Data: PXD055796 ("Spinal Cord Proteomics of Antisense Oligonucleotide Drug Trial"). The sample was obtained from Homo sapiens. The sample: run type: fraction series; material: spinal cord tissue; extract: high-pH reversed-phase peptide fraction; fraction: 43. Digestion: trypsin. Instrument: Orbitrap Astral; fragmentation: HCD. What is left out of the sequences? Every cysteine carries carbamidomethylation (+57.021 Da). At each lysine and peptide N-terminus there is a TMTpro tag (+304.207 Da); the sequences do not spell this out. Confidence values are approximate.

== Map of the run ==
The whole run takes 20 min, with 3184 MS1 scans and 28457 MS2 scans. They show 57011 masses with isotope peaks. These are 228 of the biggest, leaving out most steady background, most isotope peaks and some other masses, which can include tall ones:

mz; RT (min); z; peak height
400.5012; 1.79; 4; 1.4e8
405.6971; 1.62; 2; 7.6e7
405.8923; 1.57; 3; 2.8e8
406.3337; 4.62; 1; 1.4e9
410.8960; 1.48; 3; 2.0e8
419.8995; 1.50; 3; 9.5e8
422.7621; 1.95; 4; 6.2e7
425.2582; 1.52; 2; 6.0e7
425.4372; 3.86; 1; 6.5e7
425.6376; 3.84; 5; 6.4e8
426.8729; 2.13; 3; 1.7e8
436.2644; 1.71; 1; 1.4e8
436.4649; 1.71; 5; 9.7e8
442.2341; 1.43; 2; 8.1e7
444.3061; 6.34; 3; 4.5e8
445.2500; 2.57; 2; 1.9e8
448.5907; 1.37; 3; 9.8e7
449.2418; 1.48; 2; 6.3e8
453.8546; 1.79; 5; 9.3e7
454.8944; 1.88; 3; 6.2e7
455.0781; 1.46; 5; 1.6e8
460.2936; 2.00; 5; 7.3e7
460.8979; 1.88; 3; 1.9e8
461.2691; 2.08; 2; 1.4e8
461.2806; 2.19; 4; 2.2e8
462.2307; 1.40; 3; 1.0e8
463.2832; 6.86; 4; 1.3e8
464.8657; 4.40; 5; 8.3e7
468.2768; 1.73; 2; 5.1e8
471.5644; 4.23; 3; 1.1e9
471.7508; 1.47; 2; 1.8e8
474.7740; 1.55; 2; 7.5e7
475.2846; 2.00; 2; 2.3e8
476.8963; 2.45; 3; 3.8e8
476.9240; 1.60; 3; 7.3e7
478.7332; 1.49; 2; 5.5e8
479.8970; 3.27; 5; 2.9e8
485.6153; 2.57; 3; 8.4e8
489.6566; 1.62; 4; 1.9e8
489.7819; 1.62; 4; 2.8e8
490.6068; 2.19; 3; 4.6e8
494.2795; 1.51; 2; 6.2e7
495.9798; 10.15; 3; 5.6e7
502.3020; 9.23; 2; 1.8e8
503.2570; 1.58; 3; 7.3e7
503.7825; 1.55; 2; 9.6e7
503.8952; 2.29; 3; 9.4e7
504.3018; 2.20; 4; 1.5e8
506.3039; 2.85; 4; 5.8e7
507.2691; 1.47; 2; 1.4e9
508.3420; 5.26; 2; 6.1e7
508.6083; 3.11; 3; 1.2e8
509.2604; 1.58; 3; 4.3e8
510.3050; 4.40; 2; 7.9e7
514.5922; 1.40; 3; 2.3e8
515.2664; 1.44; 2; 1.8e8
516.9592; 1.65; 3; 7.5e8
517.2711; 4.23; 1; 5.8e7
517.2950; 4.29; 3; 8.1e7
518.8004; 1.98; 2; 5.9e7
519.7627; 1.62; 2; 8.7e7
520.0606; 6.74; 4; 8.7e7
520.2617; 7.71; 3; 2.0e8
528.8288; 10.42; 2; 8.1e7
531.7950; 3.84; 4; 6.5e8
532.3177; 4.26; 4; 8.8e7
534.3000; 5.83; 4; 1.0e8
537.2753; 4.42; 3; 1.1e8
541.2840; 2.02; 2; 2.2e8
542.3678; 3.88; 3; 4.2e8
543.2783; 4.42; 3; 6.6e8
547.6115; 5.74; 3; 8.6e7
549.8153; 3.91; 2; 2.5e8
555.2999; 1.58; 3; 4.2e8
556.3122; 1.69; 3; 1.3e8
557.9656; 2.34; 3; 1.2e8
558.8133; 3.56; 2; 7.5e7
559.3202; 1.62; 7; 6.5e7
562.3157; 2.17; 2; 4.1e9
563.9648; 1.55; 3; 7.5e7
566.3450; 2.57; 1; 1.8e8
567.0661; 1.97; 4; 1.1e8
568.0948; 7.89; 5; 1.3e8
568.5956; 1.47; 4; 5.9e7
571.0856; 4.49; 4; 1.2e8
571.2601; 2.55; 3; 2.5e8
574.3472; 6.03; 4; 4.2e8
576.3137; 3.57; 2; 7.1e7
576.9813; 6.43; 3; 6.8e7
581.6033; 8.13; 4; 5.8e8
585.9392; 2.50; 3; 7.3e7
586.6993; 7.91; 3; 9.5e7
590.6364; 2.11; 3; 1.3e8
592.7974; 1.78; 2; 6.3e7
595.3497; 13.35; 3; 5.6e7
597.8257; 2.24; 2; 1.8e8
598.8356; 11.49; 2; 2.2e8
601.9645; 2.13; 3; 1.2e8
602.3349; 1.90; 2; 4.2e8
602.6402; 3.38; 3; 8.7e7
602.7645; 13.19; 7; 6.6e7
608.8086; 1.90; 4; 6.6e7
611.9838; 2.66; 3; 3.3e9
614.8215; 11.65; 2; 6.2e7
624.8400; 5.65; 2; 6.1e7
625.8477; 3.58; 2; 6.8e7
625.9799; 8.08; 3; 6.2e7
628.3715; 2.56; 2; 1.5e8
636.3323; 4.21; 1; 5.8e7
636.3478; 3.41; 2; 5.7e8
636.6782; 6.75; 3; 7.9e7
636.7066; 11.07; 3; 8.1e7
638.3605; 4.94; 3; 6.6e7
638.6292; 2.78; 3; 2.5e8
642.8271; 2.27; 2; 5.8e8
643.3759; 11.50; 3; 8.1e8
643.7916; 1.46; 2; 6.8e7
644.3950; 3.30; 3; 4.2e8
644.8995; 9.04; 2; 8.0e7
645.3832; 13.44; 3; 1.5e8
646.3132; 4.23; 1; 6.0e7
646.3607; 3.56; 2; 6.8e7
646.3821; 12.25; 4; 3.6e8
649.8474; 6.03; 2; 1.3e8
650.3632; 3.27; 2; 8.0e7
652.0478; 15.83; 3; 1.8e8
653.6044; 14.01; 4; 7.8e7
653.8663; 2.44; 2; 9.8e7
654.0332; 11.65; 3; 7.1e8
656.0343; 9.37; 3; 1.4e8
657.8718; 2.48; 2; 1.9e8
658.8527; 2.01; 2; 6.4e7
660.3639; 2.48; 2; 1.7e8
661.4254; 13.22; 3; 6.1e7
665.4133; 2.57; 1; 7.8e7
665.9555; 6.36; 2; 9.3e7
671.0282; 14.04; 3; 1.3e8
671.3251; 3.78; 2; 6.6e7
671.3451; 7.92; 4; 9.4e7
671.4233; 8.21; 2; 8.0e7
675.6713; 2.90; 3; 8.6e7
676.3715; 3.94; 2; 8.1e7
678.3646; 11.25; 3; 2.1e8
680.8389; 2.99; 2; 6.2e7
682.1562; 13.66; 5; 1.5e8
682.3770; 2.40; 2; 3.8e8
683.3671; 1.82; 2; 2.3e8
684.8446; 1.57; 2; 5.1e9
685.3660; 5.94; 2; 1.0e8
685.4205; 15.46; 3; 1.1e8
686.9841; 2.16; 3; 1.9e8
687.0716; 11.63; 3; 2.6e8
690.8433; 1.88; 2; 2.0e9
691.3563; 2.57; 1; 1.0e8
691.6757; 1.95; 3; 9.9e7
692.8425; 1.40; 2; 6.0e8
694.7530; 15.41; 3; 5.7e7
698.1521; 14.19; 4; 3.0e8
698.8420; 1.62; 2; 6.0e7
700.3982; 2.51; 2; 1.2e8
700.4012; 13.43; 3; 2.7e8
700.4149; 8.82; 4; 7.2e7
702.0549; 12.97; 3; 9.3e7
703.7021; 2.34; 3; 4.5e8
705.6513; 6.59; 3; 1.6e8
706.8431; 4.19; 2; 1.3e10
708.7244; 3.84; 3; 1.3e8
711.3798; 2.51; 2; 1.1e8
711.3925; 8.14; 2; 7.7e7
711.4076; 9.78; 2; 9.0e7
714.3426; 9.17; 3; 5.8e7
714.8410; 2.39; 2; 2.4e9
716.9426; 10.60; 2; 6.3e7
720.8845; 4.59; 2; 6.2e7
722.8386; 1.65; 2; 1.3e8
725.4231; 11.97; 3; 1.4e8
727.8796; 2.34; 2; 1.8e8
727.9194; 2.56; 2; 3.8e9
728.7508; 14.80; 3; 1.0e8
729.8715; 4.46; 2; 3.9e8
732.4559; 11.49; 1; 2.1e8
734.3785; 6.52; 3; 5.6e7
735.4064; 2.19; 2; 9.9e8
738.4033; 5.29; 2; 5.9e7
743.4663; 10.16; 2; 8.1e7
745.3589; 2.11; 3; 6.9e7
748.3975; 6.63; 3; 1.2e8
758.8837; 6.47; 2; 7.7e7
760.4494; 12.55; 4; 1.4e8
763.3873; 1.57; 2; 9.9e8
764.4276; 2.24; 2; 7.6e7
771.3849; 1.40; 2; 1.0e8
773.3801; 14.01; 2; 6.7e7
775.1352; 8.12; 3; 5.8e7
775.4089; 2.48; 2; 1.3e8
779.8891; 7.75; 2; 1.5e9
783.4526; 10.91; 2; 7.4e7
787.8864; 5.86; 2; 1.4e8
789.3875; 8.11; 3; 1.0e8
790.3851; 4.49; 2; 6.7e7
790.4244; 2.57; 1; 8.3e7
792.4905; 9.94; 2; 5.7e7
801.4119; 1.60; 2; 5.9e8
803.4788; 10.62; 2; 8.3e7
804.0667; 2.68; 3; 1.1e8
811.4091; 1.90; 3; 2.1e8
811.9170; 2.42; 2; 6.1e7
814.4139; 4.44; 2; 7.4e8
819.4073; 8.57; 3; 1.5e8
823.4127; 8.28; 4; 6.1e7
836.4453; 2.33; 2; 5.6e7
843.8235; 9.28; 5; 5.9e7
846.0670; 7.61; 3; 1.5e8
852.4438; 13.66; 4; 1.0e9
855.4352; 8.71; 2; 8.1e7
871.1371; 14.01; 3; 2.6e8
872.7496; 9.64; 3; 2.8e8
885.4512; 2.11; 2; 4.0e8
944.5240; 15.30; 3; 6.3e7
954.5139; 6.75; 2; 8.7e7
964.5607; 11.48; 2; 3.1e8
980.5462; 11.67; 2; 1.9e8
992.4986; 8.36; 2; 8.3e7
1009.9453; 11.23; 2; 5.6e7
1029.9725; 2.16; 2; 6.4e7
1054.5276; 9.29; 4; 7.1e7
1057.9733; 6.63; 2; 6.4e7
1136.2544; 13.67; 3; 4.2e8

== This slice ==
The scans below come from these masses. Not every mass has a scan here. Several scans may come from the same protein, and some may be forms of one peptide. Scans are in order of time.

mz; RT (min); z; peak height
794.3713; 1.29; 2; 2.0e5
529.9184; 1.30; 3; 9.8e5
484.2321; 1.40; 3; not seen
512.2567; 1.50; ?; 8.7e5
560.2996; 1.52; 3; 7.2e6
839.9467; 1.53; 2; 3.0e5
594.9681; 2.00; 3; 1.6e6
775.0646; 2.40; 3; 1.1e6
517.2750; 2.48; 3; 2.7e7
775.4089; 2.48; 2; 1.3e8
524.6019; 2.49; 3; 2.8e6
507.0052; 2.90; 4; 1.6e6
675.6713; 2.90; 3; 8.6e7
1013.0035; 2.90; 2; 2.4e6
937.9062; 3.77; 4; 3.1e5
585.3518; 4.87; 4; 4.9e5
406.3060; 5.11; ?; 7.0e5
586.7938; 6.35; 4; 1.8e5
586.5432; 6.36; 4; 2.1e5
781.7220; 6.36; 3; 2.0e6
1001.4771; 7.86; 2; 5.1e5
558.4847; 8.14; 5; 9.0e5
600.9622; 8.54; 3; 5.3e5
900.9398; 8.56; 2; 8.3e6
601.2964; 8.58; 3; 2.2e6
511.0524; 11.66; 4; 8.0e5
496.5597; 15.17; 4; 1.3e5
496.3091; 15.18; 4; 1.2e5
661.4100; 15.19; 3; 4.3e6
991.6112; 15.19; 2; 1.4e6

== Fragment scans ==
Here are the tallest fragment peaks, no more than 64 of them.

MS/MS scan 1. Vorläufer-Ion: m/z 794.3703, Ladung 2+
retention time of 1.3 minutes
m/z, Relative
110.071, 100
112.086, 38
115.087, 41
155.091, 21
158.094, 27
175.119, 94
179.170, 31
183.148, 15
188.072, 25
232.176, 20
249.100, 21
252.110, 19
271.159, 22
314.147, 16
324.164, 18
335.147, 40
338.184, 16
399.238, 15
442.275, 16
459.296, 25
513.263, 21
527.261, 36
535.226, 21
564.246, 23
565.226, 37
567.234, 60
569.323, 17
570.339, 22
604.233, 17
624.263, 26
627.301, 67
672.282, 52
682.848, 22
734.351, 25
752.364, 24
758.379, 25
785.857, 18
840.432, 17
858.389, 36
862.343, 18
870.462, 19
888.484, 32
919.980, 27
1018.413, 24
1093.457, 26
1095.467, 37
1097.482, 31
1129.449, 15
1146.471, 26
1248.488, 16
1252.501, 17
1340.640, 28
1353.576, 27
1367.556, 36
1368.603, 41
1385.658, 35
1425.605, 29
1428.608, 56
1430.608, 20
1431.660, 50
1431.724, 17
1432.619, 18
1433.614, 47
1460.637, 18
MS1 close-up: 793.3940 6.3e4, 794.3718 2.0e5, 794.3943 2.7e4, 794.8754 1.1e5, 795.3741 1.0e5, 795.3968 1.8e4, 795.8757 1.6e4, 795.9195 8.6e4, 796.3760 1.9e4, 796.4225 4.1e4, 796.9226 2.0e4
Interpretation: HQCSVHAECR (confident, 99%)
Source protein: Nidogen-1 (NID1, P14543)
Matched peaks: 110.071 (imm H), 112.086 (imm R-NH3), 158.094 (y(1)-NH3), 175.119 (y(1)), 324.164 (internal SVH), 335.147 (y(2)), 442.275 (b(1)), 527.261 (b(6)(2+)), 535.226 (y(4)), 565.226 (y(9)-NH3(2+)), 627.301 (b(8)(2+)), 672.282 (y(5)), 785.857 (precursor-NH3(2+)), 858.389 (y(7)), 1018.413 (y(8)), 1129.449 (y(9)-NH3), 1146.471 (y(9))

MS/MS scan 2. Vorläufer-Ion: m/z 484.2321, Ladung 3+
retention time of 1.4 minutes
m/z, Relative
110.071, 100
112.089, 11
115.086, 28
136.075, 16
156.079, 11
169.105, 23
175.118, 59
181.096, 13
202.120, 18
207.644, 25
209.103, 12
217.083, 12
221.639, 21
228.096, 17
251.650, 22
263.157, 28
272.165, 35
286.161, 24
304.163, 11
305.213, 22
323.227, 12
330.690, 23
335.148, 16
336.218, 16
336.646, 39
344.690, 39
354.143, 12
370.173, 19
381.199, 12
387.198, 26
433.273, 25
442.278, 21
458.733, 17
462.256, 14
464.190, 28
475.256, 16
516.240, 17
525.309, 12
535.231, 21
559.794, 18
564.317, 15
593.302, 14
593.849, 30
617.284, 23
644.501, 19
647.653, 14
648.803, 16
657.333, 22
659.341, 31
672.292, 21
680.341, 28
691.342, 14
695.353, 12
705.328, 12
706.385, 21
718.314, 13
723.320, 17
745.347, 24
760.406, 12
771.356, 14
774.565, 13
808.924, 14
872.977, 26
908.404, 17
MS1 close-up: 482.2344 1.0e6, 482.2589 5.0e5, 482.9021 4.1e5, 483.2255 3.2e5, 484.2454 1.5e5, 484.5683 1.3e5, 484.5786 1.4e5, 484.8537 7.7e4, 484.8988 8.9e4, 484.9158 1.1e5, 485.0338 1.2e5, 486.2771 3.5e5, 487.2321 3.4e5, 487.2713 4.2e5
Relative to scan 1, this peptide measures about 137.05 Da lighter. Recurring here: that scan's y(1), y(2), y(4) and y(5). Shifted by that mass, divided by the ion's charge: scan 1's b(6)(2+) to 458.733 (b(5)(2+) here).
Interpretation: QCSVHAECR (confident, 99%)
Source protein: Nidogen-1 (NID1, P14543)
Matched peaks: 110.071 (imm H), 175.118 (y(1)), 305.213 (whole tag), 335.148 (y(2)), 336.646 (y(5)(2+)), 433.273 (b(1)), 458.733 (b(5)(2+)), 464.190 (y(3)), 535.231 (y(4)), 593.302 (b(2)), 672.292 (y(5)), 680.341 (b(3)), 771.356 (y(6))

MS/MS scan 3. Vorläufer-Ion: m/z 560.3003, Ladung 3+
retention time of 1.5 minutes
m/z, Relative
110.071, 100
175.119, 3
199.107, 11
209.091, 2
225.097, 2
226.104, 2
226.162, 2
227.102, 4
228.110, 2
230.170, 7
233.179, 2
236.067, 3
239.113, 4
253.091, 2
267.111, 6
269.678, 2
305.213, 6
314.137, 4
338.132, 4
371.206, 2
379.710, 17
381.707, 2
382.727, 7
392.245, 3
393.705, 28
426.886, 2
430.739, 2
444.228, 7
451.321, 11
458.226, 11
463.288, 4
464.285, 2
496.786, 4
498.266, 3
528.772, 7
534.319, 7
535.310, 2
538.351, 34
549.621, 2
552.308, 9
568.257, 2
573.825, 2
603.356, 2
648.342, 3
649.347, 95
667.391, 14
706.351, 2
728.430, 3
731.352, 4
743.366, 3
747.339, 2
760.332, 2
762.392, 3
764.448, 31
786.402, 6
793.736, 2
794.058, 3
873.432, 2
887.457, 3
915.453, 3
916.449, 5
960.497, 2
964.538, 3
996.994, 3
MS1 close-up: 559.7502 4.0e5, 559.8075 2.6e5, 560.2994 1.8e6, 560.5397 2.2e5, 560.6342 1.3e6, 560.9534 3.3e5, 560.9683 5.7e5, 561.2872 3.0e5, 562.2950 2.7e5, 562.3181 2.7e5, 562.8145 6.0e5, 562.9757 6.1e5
Interpretation: SAADHEPESK (confident, 99%)
Source protein: Secernin-1 (SCRN1, Q12765)
Matched peaks: 110.071 (imm H), 199.107 (internal EP-CO), 209.091 (internal EP-H2O), 225.097 (internal DH-CO), 226.162 (y(1)(2+)), 227.102 (internal EP), 239.113 (internal HE-CO), 253.091 (internal DH), 267.111 (internal HE), 269.678 (y(2)(2+)), 305.213 (whole tag), 382.727 (y(4)(2+)), 392.245 (b(1)), 393.705 (b(5)(2+)), 451.321 (y(1)), 458.226 (b(6)(2+)), 463.288 (b(2)), 534.319 (b(3)), 538.351 (y(2)), 649.347 (b(4)), 667.391 (y(3)), 764.448 (y(4)), 786.402 (b(5)), 887.457 (a(6)), 915.453 (b(6))

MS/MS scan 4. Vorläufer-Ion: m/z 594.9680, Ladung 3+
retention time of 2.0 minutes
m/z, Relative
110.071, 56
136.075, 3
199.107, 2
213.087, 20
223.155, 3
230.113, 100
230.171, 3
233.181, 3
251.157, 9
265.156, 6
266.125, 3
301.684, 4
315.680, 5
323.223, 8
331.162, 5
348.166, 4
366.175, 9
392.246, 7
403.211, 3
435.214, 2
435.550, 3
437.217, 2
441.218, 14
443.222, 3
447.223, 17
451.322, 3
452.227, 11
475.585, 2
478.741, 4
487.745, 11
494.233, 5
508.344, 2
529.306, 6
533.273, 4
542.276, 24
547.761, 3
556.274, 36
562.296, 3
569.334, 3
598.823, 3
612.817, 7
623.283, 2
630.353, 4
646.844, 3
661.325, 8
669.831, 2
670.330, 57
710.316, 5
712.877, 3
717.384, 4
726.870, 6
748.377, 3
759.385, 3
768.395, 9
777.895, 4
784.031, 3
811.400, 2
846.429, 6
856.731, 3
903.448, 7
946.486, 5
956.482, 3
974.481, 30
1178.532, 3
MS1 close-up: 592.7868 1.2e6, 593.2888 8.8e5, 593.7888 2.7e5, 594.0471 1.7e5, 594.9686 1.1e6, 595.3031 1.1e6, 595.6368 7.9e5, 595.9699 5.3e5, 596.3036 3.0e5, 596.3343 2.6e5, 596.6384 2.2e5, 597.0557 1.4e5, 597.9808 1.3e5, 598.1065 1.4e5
Interpretation: SHTSEGAHLDITPN (confident, 99%)
Source protein: Protein NDRG1 (NDRG1, Q92597)
Matched peaks: 110.071 (imm H), 199.107 (internal TP), 213.087 (y(2)-NH3), 230.113 (y(2)), 265.156 (b(2)(2+)), 266.125 (internal GAH), 315.680 (b(3)(2+)), 331.162 (y(3)), 366.175 (internal HLD), 392.246 (b(1)), 437.217 (internal AHLD), 443.222 (b(6)-H2O(2+)), 452.227 (b(6)(2+)), 478.741 (b(7)-H2O(2+)), 487.745 (b(7)(2+)), 529.306 (b(2)), 556.274 (b(8)(2+)), 612.817 (b(9)(2+)), 630.353 (b(3)), 661.325 (b(10)-H2O(2+)), 670.330 (b(10)(2+)), 717.384 (b(4)), 726.870 (b(11)(2+)), 768.395 (b(12)-H2O(2+)), 846.429 (b(5)), 903.448 (b(6)), 946.486 (a(7)), 956.482 (b(7)-H2O), 974.481 (b(7))

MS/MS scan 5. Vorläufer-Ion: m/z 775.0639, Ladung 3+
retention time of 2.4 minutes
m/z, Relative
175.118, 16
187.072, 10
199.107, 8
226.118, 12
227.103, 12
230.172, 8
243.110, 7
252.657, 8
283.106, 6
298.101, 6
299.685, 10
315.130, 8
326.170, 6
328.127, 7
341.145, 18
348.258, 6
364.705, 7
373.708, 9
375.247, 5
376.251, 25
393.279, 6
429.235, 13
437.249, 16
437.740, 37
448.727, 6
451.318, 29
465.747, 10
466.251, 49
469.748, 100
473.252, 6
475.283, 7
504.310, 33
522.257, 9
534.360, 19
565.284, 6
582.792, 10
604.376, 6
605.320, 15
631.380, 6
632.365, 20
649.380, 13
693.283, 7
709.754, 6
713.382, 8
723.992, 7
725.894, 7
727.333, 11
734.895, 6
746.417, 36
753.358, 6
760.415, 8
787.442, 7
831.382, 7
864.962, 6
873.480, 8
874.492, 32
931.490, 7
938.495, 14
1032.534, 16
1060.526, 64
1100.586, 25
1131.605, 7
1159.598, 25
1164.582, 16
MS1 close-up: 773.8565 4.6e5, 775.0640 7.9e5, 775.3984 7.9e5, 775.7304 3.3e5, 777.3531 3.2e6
Interpretation: AQQNQGEVPEPQDM(+15.99)K (confident, 99%)
Source protein: Cytoplasmic dynein 1 heavy chain 1 (DYNC1H1, Q14204)
Matched peaks: 187.072 (internal GE), 199.107 (internal PE-CO), 226.118 (internal PQ), 227.103 (internal PE), 243.110 (internal QN), 299.685 (y(2)(2+)), 315.130 (internal QGE), 326.170 (internal EVP), 341.145 (internal PQD), 348.258 (a(1)), 376.251 (b(1)), 451.318 (y(1)), 469.748 (y(5)(2+)), 504.310 (b(2)), 582.792 (y(7)(2+)), 604.376 (a(3)), 632.365 (b(3)), 649.380 (y(3)-CH4SO), 713.382 (y(3)), 746.417 (b(4)), 874.492 (y(5)-CH4SO), 931.490 (b(6)), 938.495 (y(5)), 1032.534 (a(7)), 1060.526 (b(7)), 1100.586 (y(7)-CH4SO), 1131.605 (a(8)), 1159.598 (b(8)), 1164.582 (y(7))

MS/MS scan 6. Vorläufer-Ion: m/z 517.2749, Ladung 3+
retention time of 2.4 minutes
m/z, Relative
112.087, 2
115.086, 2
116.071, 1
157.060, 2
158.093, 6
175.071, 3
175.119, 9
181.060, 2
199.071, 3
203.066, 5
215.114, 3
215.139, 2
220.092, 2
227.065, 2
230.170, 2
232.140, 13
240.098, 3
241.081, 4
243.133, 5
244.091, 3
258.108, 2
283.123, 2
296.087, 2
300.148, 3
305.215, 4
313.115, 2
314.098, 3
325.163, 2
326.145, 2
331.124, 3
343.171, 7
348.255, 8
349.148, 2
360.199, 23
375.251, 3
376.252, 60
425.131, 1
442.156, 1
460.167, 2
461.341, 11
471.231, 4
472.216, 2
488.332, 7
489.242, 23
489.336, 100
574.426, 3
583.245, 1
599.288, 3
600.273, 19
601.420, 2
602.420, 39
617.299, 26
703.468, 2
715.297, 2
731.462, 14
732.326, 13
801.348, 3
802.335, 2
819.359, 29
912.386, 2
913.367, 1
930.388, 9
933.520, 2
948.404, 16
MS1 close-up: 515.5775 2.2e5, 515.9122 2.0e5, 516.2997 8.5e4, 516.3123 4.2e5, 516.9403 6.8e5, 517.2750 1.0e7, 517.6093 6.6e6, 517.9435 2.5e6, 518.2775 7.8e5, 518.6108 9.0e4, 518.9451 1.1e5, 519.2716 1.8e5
Interpretation: AIIESDQEQGR (confident, 99%)
Source protein: Secernin-1 (SCRN1, Q12765)
Matched peaks: 112.087 (imm R-NH3), 158.093 (y(1)-NH3), 175.071 (internal SD-CO), 175.119 (y(1)), 203.066 (internal SD), 215.114 (y(2)-NH3), 215.139 (internal IE-CO), 232.140 (y(2)), 240.098 (internal QE-H2O), 243.133 (internal IE), 244.091 (internal DQ), 258.108 (internal QE), 300.148 (y(5)-H2O(2+)), 305.215 (whole tag), 313.115 (internal SDQ-H2O), 331.124 (internal SDQ), 343.171 (y(3)-NH3), 348.255 (a(1)), 360.199 (y(3)), 376.252 (b(1)), 460.167 (internal ESDQ), 461.341 (a(2)), 471.231 (y(4)-H2O), 472.216 (y(4)-NH3), 489.242 (y(4)), 489.336 (b(2)), 574.426 (a(3)), 599.288 (y(5)-H2O), 600.273 (y(5)-NH3), 602.420 (b(3)), 617.299 (y(5)), 703.468 (a(4)), 715.297 (y(6)-NH3), 731.462 (b(4)), 732.326 (y(6)), 801.348 (y(7)-H2O), 802.335 (y(7)-NH3), 819.359 (y(7)), 930.388 (y(8)-H2O), 933.520 (b(6)), 948.404 (y(8))

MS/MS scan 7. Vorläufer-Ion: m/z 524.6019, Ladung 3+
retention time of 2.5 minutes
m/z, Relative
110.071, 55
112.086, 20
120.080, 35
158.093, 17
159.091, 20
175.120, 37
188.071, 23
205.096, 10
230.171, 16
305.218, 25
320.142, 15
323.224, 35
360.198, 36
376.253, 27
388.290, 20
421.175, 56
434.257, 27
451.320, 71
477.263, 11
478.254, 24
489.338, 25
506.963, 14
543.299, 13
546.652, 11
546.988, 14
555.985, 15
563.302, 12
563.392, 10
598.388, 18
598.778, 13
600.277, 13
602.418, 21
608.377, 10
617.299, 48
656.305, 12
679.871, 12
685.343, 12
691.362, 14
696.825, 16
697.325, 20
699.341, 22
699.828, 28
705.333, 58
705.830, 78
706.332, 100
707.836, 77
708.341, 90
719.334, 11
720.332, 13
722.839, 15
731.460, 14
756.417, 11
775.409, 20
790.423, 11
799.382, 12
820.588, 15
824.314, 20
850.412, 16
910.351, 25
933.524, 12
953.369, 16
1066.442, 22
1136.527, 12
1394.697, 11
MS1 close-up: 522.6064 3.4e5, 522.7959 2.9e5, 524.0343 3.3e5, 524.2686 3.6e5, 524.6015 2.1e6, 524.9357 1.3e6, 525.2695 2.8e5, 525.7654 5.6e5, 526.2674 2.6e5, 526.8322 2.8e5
Against scan 6, the neutral mass is about 21.98 Da heavier. The peaks in common include scan 6's b(1), b(2), b(3), b(4), y(1), y(3) and y(5).
Interpretation: AIIESDQEQGR, carrying a sodium ion in place of a proton (+21.982 Da) at an undetermined site (probable, 90%)
Source protein: Secernin-1 (SCRN1, Q12765)
Matched peaks: 112.086 (imm R-NH3), 158.093 (y(1)-NH3), 175.120 (y(1)), 360.198 (y(3)), 376.253 (b(1)), 421.175 (y(7)(2+)), 489.338 (b(2)), 598.778 (y(10)(2+)), 600.277 (y(5)-NH3), 602.418 (b(3)), 617.299 (y(5)), 731.460 (b(4)), 824.314 (y(7)-NH3), 1066.442 (y(9)-NH3)

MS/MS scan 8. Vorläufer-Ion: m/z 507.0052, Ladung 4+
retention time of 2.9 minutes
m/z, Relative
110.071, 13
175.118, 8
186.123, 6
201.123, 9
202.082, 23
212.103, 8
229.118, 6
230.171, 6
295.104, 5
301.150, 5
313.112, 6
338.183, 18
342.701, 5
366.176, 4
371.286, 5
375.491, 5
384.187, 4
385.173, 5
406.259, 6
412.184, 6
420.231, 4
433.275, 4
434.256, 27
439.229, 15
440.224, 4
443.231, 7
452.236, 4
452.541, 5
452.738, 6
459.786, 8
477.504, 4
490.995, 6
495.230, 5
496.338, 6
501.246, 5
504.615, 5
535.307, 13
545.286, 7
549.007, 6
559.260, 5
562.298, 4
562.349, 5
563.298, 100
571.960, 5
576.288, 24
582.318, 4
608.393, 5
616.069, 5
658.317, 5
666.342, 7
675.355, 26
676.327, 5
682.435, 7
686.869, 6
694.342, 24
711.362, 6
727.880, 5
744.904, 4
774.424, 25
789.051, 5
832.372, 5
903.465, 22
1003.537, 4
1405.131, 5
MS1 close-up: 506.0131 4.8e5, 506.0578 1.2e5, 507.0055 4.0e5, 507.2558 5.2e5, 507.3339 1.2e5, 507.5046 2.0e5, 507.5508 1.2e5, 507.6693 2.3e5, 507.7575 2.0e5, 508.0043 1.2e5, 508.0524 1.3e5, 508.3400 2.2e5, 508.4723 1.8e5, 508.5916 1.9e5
Interpretation: EEMQSNVEVVHTYR (confident, 99%)
Source protein: Protein NDRG1 (NDRG1, Q92597)
Matched peaks: 110.071 (imm H), 175.118 (y(1)), 201.123 (internal VE-CO), 202.082 (internal SN), 229.118 (internal VE), 301.150 (internal SNV), 338.183 (y(2)), 406.259 (a(1)), 434.256 (b(1)), 439.229 (y(3)), 443.231 (y(7)-H2O(2+)), 452.236 (y(7)(2+)), 501.246 (internal VHTY), 535.307 (a(2)), 545.286 (b(2)-H2O), 559.260 (y(4)-NH3), 563.298 (b(2)), 576.288 (y(4)), 666.342 (y(11)(2+)), 675.355 (y(5)), 676.327 (b(3)-H2O), 694.342 (b(3)), 774.424 (y(6)), 903.465 (y(7))

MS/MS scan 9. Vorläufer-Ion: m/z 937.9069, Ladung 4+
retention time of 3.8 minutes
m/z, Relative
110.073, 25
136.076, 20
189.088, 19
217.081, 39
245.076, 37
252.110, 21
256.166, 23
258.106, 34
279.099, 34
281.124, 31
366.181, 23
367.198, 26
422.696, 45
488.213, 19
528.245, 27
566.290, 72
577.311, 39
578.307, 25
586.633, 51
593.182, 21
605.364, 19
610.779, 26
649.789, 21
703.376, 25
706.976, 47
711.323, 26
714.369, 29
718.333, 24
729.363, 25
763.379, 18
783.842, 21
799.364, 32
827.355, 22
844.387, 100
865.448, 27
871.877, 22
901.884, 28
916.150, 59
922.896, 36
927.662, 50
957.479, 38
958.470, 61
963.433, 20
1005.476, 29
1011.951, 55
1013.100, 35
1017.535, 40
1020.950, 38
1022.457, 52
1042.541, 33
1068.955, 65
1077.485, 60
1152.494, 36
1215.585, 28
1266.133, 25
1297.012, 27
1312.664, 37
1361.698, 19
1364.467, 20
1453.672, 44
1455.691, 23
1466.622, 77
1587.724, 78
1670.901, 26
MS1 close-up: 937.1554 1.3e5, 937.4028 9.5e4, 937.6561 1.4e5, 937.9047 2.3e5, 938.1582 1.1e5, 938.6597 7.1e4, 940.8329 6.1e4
Interpretation: TCYDIDECSEQPSVCGSHTICNNHPGTFR selected as M+3 (probable, 90%)
Source protein: Nidogen-1 (NID1, P14543)
Matched peaks: 110.073 (imm H), 136.076 (imm Y), 566.290 (b(2)), 577.311 (y(5)), 714.369 (y(6)), 718.333 (y(12)-H2O(2+)), 729.363 (b(3)), 799.364 (y(14)(2+)), 844.387 (b(4)), 957.479 (b(5)), 963.433 (y(17)-H2O(2+)), 1011.951 (y(18)-H2O(2+)), 1020.950 (y(18)(2+)), 1215.585 (y(10)), 1453.672 (y(12))

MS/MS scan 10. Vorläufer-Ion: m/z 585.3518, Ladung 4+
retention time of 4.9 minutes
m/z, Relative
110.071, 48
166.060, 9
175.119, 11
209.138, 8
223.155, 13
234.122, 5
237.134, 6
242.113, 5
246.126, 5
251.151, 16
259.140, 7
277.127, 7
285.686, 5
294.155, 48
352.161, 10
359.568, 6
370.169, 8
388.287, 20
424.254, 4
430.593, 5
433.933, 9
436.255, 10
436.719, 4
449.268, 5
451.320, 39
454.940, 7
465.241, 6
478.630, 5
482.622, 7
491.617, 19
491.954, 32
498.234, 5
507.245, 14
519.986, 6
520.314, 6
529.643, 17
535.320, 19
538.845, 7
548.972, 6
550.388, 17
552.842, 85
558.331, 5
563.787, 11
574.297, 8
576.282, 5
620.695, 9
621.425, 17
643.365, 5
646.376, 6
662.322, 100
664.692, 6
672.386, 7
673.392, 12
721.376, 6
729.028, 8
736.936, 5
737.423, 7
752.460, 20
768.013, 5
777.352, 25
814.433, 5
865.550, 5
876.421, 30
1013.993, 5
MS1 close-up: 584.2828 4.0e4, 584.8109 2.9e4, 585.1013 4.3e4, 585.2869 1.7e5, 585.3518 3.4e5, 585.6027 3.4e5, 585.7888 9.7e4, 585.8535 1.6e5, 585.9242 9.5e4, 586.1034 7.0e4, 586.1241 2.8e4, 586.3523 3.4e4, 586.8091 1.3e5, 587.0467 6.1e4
Interpretation: MVHKPSGQIMAVK (confident, 99%)
Source protein: Dual specificity mitogen-activated protein kinase kinase 4 (MAP2K4, P45985)
Matched peaks: 110.071 (imm H), 242.113 (internal PSG), 370.169 (internal PSGQ), 436.255 (b(1)), 449.268 (b(7)(3+)), 451.320 (y(1)), 491.954 (b(8)(3+)), 529.643 (b(9)(3+)), 535.320 (b(2)), 550.388 (y(2)), 552.842 (b(4)(2+)), 621.425 (y(3)), 672.386 (b(3)), 673.392 (b(7)(2+)), 737.423 (b(8)(2+)), 752.460 (y(4)), 865.550 (y(5))

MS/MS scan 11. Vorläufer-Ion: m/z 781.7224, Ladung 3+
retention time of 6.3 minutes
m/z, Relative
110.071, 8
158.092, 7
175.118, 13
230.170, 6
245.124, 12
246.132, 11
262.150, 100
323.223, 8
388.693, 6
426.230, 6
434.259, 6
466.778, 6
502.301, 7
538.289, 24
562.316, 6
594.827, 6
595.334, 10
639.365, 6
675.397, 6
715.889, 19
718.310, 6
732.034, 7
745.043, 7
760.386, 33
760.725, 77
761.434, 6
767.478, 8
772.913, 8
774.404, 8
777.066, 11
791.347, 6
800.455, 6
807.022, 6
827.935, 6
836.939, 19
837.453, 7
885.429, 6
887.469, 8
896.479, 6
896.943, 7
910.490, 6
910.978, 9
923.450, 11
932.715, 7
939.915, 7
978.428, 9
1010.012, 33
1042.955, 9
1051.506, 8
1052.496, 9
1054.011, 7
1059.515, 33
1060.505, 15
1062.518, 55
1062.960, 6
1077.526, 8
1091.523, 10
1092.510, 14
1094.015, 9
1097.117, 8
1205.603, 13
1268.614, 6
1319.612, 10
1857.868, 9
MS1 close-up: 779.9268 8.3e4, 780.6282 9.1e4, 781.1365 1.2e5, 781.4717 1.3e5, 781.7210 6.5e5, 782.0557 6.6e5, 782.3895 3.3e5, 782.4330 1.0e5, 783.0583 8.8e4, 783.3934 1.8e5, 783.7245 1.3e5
Interpretation: EQIREDILENQFM(+15.99)DSR (confident, 99%)
Source protein: Glutathione S-transferase Mu 2 (GSTM2, P28161)
Matched peaks: 158.092 (y(1)-NH3), 175.118 (y(1)), 245.124 (y(2)-NH3), 262.150 (y(2)), 434.259 (b(1)), 538.289 (b(6)(2+)), 562.316 (b(2)), 594.827 (b(7)(2+)), 675.397 (b(3)), 715.889 (b(9)(2+)), 760.386 (precursor-CH4SO(3+)), 760.725 (precursor-CH4SO(3+)+i), 772.913 (b(10)(2+)), 827.935 (b(11)-H2O(2+)), 836.939 (b(11)(2+)), 910.490 (b(12)(2+)), 978.428 (y(8)-CH4SO), 1268.614 (y(10)), 1319.612 (y(11)-CH4SO)

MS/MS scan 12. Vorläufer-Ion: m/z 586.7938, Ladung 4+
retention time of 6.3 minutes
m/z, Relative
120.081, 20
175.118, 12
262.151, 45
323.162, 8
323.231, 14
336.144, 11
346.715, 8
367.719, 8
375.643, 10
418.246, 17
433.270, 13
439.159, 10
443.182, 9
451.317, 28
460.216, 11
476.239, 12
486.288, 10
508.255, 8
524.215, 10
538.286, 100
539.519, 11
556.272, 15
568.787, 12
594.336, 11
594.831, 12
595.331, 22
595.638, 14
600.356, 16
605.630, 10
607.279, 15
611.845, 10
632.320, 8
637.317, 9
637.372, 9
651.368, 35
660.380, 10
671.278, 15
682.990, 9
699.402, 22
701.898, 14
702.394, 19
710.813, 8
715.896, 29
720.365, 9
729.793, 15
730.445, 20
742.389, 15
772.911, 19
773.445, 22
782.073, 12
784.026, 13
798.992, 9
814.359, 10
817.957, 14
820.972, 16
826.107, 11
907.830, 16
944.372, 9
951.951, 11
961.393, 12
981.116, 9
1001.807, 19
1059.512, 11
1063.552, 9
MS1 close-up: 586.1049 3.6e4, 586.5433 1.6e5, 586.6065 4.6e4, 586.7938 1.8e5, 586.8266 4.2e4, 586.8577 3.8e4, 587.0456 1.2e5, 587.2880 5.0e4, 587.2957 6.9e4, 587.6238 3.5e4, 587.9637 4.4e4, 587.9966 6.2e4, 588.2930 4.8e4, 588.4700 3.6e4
Interpretation: EQIREDILENQFM(+15.99)DSR selected as M+1 (confident, 99%)
Source protein: Glutathione S-transferase Mu 2 (GSTM2, P28161)
Matched peaks: 120.081 (imm F), 175.118 (y(1)), 262.151 (y(2)), 336.144 (y(5)(2+)), 460.216 (y(4)-CH4SO), 524.215 (y(4)), 538.286 (b(6)(2+)), 594.831 (b(7)(2+)), 595.331 (b(7)(2+)+i), 607.279 (y(5)-CH4SO), 637.317 (y(15)(3+)), 651.368 (b(8)(2+)), 671.278 (y(5)), 715.896 (b(9)(2+)), 772.911 (b(10)(2+))

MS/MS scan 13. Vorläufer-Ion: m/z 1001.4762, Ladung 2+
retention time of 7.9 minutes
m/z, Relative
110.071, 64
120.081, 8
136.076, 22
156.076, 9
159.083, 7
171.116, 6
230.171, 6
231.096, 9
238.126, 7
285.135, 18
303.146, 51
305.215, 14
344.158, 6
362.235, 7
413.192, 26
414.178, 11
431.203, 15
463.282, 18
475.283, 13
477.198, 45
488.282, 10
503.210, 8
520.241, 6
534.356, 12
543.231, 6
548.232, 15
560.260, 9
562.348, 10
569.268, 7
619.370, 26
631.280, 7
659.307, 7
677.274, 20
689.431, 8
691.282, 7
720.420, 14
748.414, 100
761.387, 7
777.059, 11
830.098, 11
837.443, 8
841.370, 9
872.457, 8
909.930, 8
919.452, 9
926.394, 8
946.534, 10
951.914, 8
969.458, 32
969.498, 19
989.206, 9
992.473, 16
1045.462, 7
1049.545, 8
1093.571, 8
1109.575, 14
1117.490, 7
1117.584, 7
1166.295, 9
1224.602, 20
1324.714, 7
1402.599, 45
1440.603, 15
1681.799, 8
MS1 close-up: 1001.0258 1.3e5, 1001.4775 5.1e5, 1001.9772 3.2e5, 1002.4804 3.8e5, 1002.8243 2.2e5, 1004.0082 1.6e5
Interpretation: GTVGEPTYDAEFQHF (confident, 99%)
Source protein: Cytoplasmic dynein 1 heavy chain 1 (DYNC1H1, Q14204)
Matched peaks: 110.071 (imm H), 120.081 (imm F), 136.076 (imm Y), 285.135 (y(2)-H2O), 303.146 (y(2)), 305.215 (whole tag), 362.235 (b(1)), 413.192 (y(3)-H2O), 414.178 (y(3)-NH3), 431.203 (y(3)), 463.282 (b(2)), 477.198 (internal PTYD), 534.356 (a(3)), 548.232 (internal PTYDA), 560.260 (y(4)-H2O), 562.348 (b(3)), 619.370 (b(4)), 677.274 (internal PTYDAE), 720.420 (a(5)), 748.414 (b(5)), 909.930 (b(14)-H2O(2+)), 992.473 (precursor-H2O(2+)), 1109.575 (b(8)), 1224.602 (b(9)), 1440.603 (y(12)), 1681.799 (b(13)-H2O)

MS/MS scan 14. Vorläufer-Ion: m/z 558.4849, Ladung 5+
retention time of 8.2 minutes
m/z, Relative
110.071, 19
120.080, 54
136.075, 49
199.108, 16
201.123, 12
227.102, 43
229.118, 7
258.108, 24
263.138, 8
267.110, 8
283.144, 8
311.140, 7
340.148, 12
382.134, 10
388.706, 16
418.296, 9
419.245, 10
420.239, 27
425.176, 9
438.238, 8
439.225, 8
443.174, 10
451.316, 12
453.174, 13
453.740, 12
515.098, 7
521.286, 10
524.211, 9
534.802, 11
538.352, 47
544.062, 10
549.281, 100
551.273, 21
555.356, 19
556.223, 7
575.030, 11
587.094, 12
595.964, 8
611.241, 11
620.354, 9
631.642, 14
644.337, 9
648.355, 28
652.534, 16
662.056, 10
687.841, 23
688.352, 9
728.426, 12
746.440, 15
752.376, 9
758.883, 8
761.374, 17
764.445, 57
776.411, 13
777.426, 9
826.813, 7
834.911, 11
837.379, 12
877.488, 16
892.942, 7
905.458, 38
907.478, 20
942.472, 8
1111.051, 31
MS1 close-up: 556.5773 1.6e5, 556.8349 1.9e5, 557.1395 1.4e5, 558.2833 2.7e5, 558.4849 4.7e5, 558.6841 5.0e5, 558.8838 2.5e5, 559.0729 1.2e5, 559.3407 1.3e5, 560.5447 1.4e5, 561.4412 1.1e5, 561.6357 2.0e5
Interpretation: DEVQEVVYFSAADHEPESK selected as M+1 (confident, 99%)
Source protein: Secernin-1 (SCRN1, Q12765)
Matched peaks: 110.071 (imm H), 120.080 (imm F), 136.075 (imm Y), 199.108 (internal EP-CO), 201.123 (internal EV-CO), 227.102 (internal EP), 229.118 (internal EV), 258.108 (internal QE), 263.138 (internal VY), 267.110 (internal HE), 283.144 (internal YF-CO), 311.140 (internal YF), 382.134 (internal DHE), 420.239 (b(1)), 438.238 (y(5)-H2O(2+)), 443.174 (internal EPES), 451.316 (y(1)), 453.174 (internal ADHE), 521.286 (a(2)), 538.352 (y(2)), 549.281 (b(2)), 620.354 (a(3)), 644.337 (y(9)(2+)), 648.355 (b(3)), 687.841 (y(10)(2+)), 746.440 (y(4)-H2O), 752.376 (y(11)-H2O(2+)), 761.374 (y(11)(2+)), 764.445 (y(4)), 776.411 (b(4)), 905.458 (b(5)), 1111.051 (y(17)-H2O(2+))

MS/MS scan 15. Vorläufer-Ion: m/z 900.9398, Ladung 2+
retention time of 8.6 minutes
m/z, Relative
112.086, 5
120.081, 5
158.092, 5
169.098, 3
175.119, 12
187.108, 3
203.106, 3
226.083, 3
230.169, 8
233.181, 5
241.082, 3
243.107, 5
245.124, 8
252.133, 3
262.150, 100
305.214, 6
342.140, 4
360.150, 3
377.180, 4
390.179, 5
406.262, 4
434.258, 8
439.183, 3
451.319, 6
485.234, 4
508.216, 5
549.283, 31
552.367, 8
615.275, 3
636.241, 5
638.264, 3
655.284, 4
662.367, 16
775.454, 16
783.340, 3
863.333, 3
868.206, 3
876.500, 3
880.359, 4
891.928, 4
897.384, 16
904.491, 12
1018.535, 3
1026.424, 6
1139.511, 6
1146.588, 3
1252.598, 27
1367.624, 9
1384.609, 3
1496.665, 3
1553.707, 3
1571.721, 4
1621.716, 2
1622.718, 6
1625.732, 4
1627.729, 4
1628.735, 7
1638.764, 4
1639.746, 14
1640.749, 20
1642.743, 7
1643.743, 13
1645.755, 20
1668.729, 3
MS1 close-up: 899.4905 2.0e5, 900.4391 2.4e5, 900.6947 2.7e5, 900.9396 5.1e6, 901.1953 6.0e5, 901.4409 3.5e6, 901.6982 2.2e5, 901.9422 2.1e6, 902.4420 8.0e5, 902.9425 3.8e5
Against scan 11, the neutral mass is about 542.28 Da lighter. Shared peaks include that scan's b(1), y(1) and y(2).
Interpretation: EDILENQFMDSR (confident, 99%)
Source protein: Glutathione S-transferase Mu 2 (GSTM2, P28161)
Matched peaks: 112.086 (imm R-NH3), 120.081 (imm F), 158.092 (y(1)-NH3), 175.119 (y(1)), 243.107 (internal NQ), 245.124 (y(2)-NH3), 262.150 (y(2)), 305.214 (whole tag), 360.150 (y(3)-NH3), 377.180 (y(3)), 390.179 (internal NQF), 406.262 (a(1)), 434.258 (b(1)), 485.234 (internal LENQ), 508.216 (y(4)), 549.283 (b(2)), 638.264 (y(5)-NH3), 655.284 (y(5)), 662.367 (b(3)), 775.454 (b(4)), 783.340 (y(6)), 876.500 (a(5)), 880.359 (y(7)-NH3), 891.928 (precursor-H2O(2+)), 897.384 (y(7)), 904.491 (b(5)), 1018.535 (b(6)), 1026.424 (y(8)), 1139.511 (y(9)), 1146.588 (b(7)), 1252.598 (y(10)), 1367.624 (y(11))

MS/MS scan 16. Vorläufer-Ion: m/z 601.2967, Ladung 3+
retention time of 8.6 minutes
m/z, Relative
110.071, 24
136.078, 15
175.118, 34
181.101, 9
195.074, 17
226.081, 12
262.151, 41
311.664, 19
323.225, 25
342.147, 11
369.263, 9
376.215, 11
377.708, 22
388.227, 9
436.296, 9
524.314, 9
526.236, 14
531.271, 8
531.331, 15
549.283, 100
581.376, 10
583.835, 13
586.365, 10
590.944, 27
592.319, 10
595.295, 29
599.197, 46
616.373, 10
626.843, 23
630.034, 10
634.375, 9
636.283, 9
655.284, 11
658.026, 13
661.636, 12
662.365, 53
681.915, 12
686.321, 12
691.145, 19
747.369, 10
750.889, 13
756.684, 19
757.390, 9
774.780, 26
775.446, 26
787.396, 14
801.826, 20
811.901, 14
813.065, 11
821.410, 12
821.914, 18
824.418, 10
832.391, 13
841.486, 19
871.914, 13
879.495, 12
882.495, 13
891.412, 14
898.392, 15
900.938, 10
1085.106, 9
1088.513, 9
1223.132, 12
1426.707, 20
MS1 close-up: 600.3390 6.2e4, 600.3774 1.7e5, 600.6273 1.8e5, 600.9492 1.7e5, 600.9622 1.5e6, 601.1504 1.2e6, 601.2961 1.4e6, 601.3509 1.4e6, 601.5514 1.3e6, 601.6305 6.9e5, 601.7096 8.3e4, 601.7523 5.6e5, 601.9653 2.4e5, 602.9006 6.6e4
Interpretation: EDILENQFMDSR selected as M+1 (confident, 99%)
Source protein: Glutathione S-transferase Mu 2 (GSTM2, P28161)
Matched peaks: 175.118 (y(1)), 262.151 (y(2)), 531.271 (b(2)-H2O), 549.283 (b(2)), 634.375 (a(3)), 655.284 (y(5)), 662.365 (b(3)), 775.446 (b(4)), 900.938 (precursor(2+))

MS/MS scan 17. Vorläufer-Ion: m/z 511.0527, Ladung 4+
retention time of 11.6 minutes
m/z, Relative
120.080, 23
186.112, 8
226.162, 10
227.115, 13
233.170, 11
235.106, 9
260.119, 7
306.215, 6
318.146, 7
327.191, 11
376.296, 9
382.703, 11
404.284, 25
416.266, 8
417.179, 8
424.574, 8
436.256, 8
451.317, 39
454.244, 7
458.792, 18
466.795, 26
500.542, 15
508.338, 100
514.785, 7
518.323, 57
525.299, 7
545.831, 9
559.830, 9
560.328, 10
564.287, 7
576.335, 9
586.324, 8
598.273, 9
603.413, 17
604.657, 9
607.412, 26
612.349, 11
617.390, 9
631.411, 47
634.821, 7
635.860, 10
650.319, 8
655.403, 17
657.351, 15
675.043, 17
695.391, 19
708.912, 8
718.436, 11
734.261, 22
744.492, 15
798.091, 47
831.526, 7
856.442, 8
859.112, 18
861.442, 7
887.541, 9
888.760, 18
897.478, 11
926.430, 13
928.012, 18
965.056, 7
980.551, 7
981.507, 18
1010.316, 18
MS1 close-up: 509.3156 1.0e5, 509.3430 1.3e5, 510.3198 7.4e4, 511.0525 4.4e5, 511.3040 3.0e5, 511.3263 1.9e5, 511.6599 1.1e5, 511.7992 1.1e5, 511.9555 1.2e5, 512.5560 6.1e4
Interpretation: no peptide assigned

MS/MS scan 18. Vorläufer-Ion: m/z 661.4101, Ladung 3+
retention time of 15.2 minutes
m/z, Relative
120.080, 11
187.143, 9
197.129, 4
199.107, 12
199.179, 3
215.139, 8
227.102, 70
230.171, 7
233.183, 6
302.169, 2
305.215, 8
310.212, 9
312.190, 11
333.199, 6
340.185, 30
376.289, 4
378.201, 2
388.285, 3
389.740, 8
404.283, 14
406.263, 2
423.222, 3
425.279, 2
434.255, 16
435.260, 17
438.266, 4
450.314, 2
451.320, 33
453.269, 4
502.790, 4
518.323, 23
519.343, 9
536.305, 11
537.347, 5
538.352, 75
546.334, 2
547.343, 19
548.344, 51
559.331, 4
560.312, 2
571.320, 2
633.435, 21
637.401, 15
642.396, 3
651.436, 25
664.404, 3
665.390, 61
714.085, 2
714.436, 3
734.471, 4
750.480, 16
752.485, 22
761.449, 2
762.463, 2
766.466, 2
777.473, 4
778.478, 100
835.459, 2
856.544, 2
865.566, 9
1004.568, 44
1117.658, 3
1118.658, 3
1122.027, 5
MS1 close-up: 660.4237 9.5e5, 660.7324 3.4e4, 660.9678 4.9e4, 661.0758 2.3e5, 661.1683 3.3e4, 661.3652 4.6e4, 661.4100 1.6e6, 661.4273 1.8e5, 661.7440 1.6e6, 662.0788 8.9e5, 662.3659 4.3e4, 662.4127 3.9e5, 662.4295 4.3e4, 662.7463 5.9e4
Interpretation: VNFLPEIITLSK (confident, 99%)
Source protein: Cytoplasmic dynein 1 heavy chain 1 (DYNC1H1, Q14204)
Matched peaks: 120.080 (imm F), 187.143 (internal IT-CO), 197.129 (internal IT-H2O), 199.107 (internal PE-CO), 215.139 (internal IT), 227.102 (internal PE), 302.169 (internal TLS), 305.215 (whole tag), 340.185 (internal LPE), 376.289 (a(1)), 404.283 (b(1)), 451.320 (y(1)), 453.269 (internal LPEI), 518.323 (b(2)), 538.352 (y(2)), 633.435 (y(3)-H2O), 637.401 (a(3)), 651.436 (y(3)), 665.390 (b(3)), 734.471 (y(4)-H2O), 750.480 (a(4)), 752.485 (y(4)), 761.449 (b(4)-NH3), 778.478 (b(4)), 865.566 (y(5)), 1004.568 (b(6)), 1117.658 (b(7)), 1118.658 (b(7)+i)

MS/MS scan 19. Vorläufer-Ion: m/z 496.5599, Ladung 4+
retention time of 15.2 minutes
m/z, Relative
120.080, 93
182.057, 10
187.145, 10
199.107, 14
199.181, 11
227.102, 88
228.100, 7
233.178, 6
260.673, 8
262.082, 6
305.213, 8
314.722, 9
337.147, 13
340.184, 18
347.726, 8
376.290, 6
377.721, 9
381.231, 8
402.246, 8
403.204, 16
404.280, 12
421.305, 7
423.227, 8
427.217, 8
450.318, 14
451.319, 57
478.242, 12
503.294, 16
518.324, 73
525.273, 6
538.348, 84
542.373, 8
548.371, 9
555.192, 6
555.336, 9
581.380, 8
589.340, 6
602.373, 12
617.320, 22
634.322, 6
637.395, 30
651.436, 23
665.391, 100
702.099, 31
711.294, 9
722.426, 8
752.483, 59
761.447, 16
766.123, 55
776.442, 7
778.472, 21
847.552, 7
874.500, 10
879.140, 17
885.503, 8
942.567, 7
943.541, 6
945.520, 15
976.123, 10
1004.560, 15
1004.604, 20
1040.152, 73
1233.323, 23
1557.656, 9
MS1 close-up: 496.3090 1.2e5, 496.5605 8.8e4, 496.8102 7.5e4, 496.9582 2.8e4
Interpretation: VNFLPEIITLSK selected as M+1 (confident, 99%)
Source protein: Cytoplasmic dynein 1 heavy chain 1 (DYNC1H1, Q14204)
Matched peaks: 120.080 (imm F), 199.107 (internal PE-CO), 227.102 (internal PE), 260.673 (y(2)-H2O(2+)), 305.213 (whole tag), 340.184 (internal LPE), 376.290 (a(1)), 404.280 (b(1)), 451.319 (y(1)), 518.324 (b(2)), 538.348 (y(2)), 637.395 (a(3)), 651.436 (y(3)), 665.391 (b(3)), 752.483 (y(4)), 761.447 (b(4)-NH3), 778.472 (b(4)), 847.552 (y(5)-H2O), 1004.560 (b(6))

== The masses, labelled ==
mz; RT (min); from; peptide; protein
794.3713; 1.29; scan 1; HQCSVHAECR; NID1
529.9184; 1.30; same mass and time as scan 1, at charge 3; HQCSVHAECR; NID1
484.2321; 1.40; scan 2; QCSVHAECR; NID1
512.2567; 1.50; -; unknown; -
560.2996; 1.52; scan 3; SAADHEPESK; SCRN1
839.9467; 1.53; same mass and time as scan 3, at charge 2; SAADHEPESK; SCRN1
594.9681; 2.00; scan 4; SHTSEGAHLDITPN; NDRG1
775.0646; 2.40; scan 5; AQQNQGEVPEPQDM(+15.99)K; DYNC1H1
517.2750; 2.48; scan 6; AIIESDQEQGR; SCRN1
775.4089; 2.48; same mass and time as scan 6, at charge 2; AIIESDQEQGR; SCRN1
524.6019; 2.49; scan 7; AIIESDQEQGR, carrying a sodium ion in place of a proton (+21.982 Da) at an undetermined site; SCRN1
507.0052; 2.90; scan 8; EEMQSNVEVVHTYR; NDRG1
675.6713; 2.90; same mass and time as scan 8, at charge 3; EEMQSNVEVVHTYR; NDRG1
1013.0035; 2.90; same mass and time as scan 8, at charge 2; EEMQSNVEVVHTYR; NDRG1
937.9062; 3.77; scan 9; TCYDIDECSEQPSVCGSHTICNNHPGTFR selected as M+3; NID1
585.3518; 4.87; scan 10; MVHKPSGQIMAVK; MAP2K4
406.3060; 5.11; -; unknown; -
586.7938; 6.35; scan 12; EQIREDILENQFM(+15.99)DSR selected as M+1; GSTM2
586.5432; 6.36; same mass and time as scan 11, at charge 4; EQIREDILENQFM(+15.99)DSR; GSTM2
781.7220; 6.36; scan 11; EQIREDILENQFM(+15.99)DSR; GSTM2
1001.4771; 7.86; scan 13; GTVGEPTYDAEFQHF; DYNC1H1
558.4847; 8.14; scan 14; DEVQEVVYFSAADHEPESK selected as M+1; SCRN1
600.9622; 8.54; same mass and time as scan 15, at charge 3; EDILENQFMDSR; GSTM2
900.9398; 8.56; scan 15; EDILENQFMDSR; GSTM2
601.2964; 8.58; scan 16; EDILENQFMDSR selected as M+1; GSTM2
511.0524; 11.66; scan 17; unknown; -
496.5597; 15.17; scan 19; VNFLPEIITLSK selected as M+1; DYNC1H1
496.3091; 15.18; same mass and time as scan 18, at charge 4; VNFLPEIITLSK; DYNC1H1
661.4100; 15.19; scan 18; VNFLPEIITLSK; DYNC1H1
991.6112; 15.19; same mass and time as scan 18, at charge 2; VNFLPEIITLSK; DYNC1H1

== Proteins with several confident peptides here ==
- Scans 1, 2 and 9: 3 peptides of Nidogen-1 (NID1, P14543). These scans cover residues 395-404 and 707-735 of its 1247 residues.
- Scans 3, 6, 7 and 14: 3 peptides of Secernin-1 (SCRN1, Q12765). These scans cover residues 33-51 and 356-366 of its 414 residues.
- Scans 4 and 8: 2 peptides of Protein NDRG1 (NDRG1, Q92597). These scans cover residues 199-212 and 364-377 of its 394 residues.
- Scans 5, 13, 18 and 19: 3 peptides of Cytoplasmic dynein 1 heavy chain 1 (DYNC1H1, Q14204). These scans cover residues 492-506, 737-748 and 3894-3908 of its 4646 residues.
- Scans 11, 12, 15 and 16: 2 peptides of Glutathione S-transferase Mu 2 (GSTM2, P28161). These scans cover residues 93-108 of its 218 residues.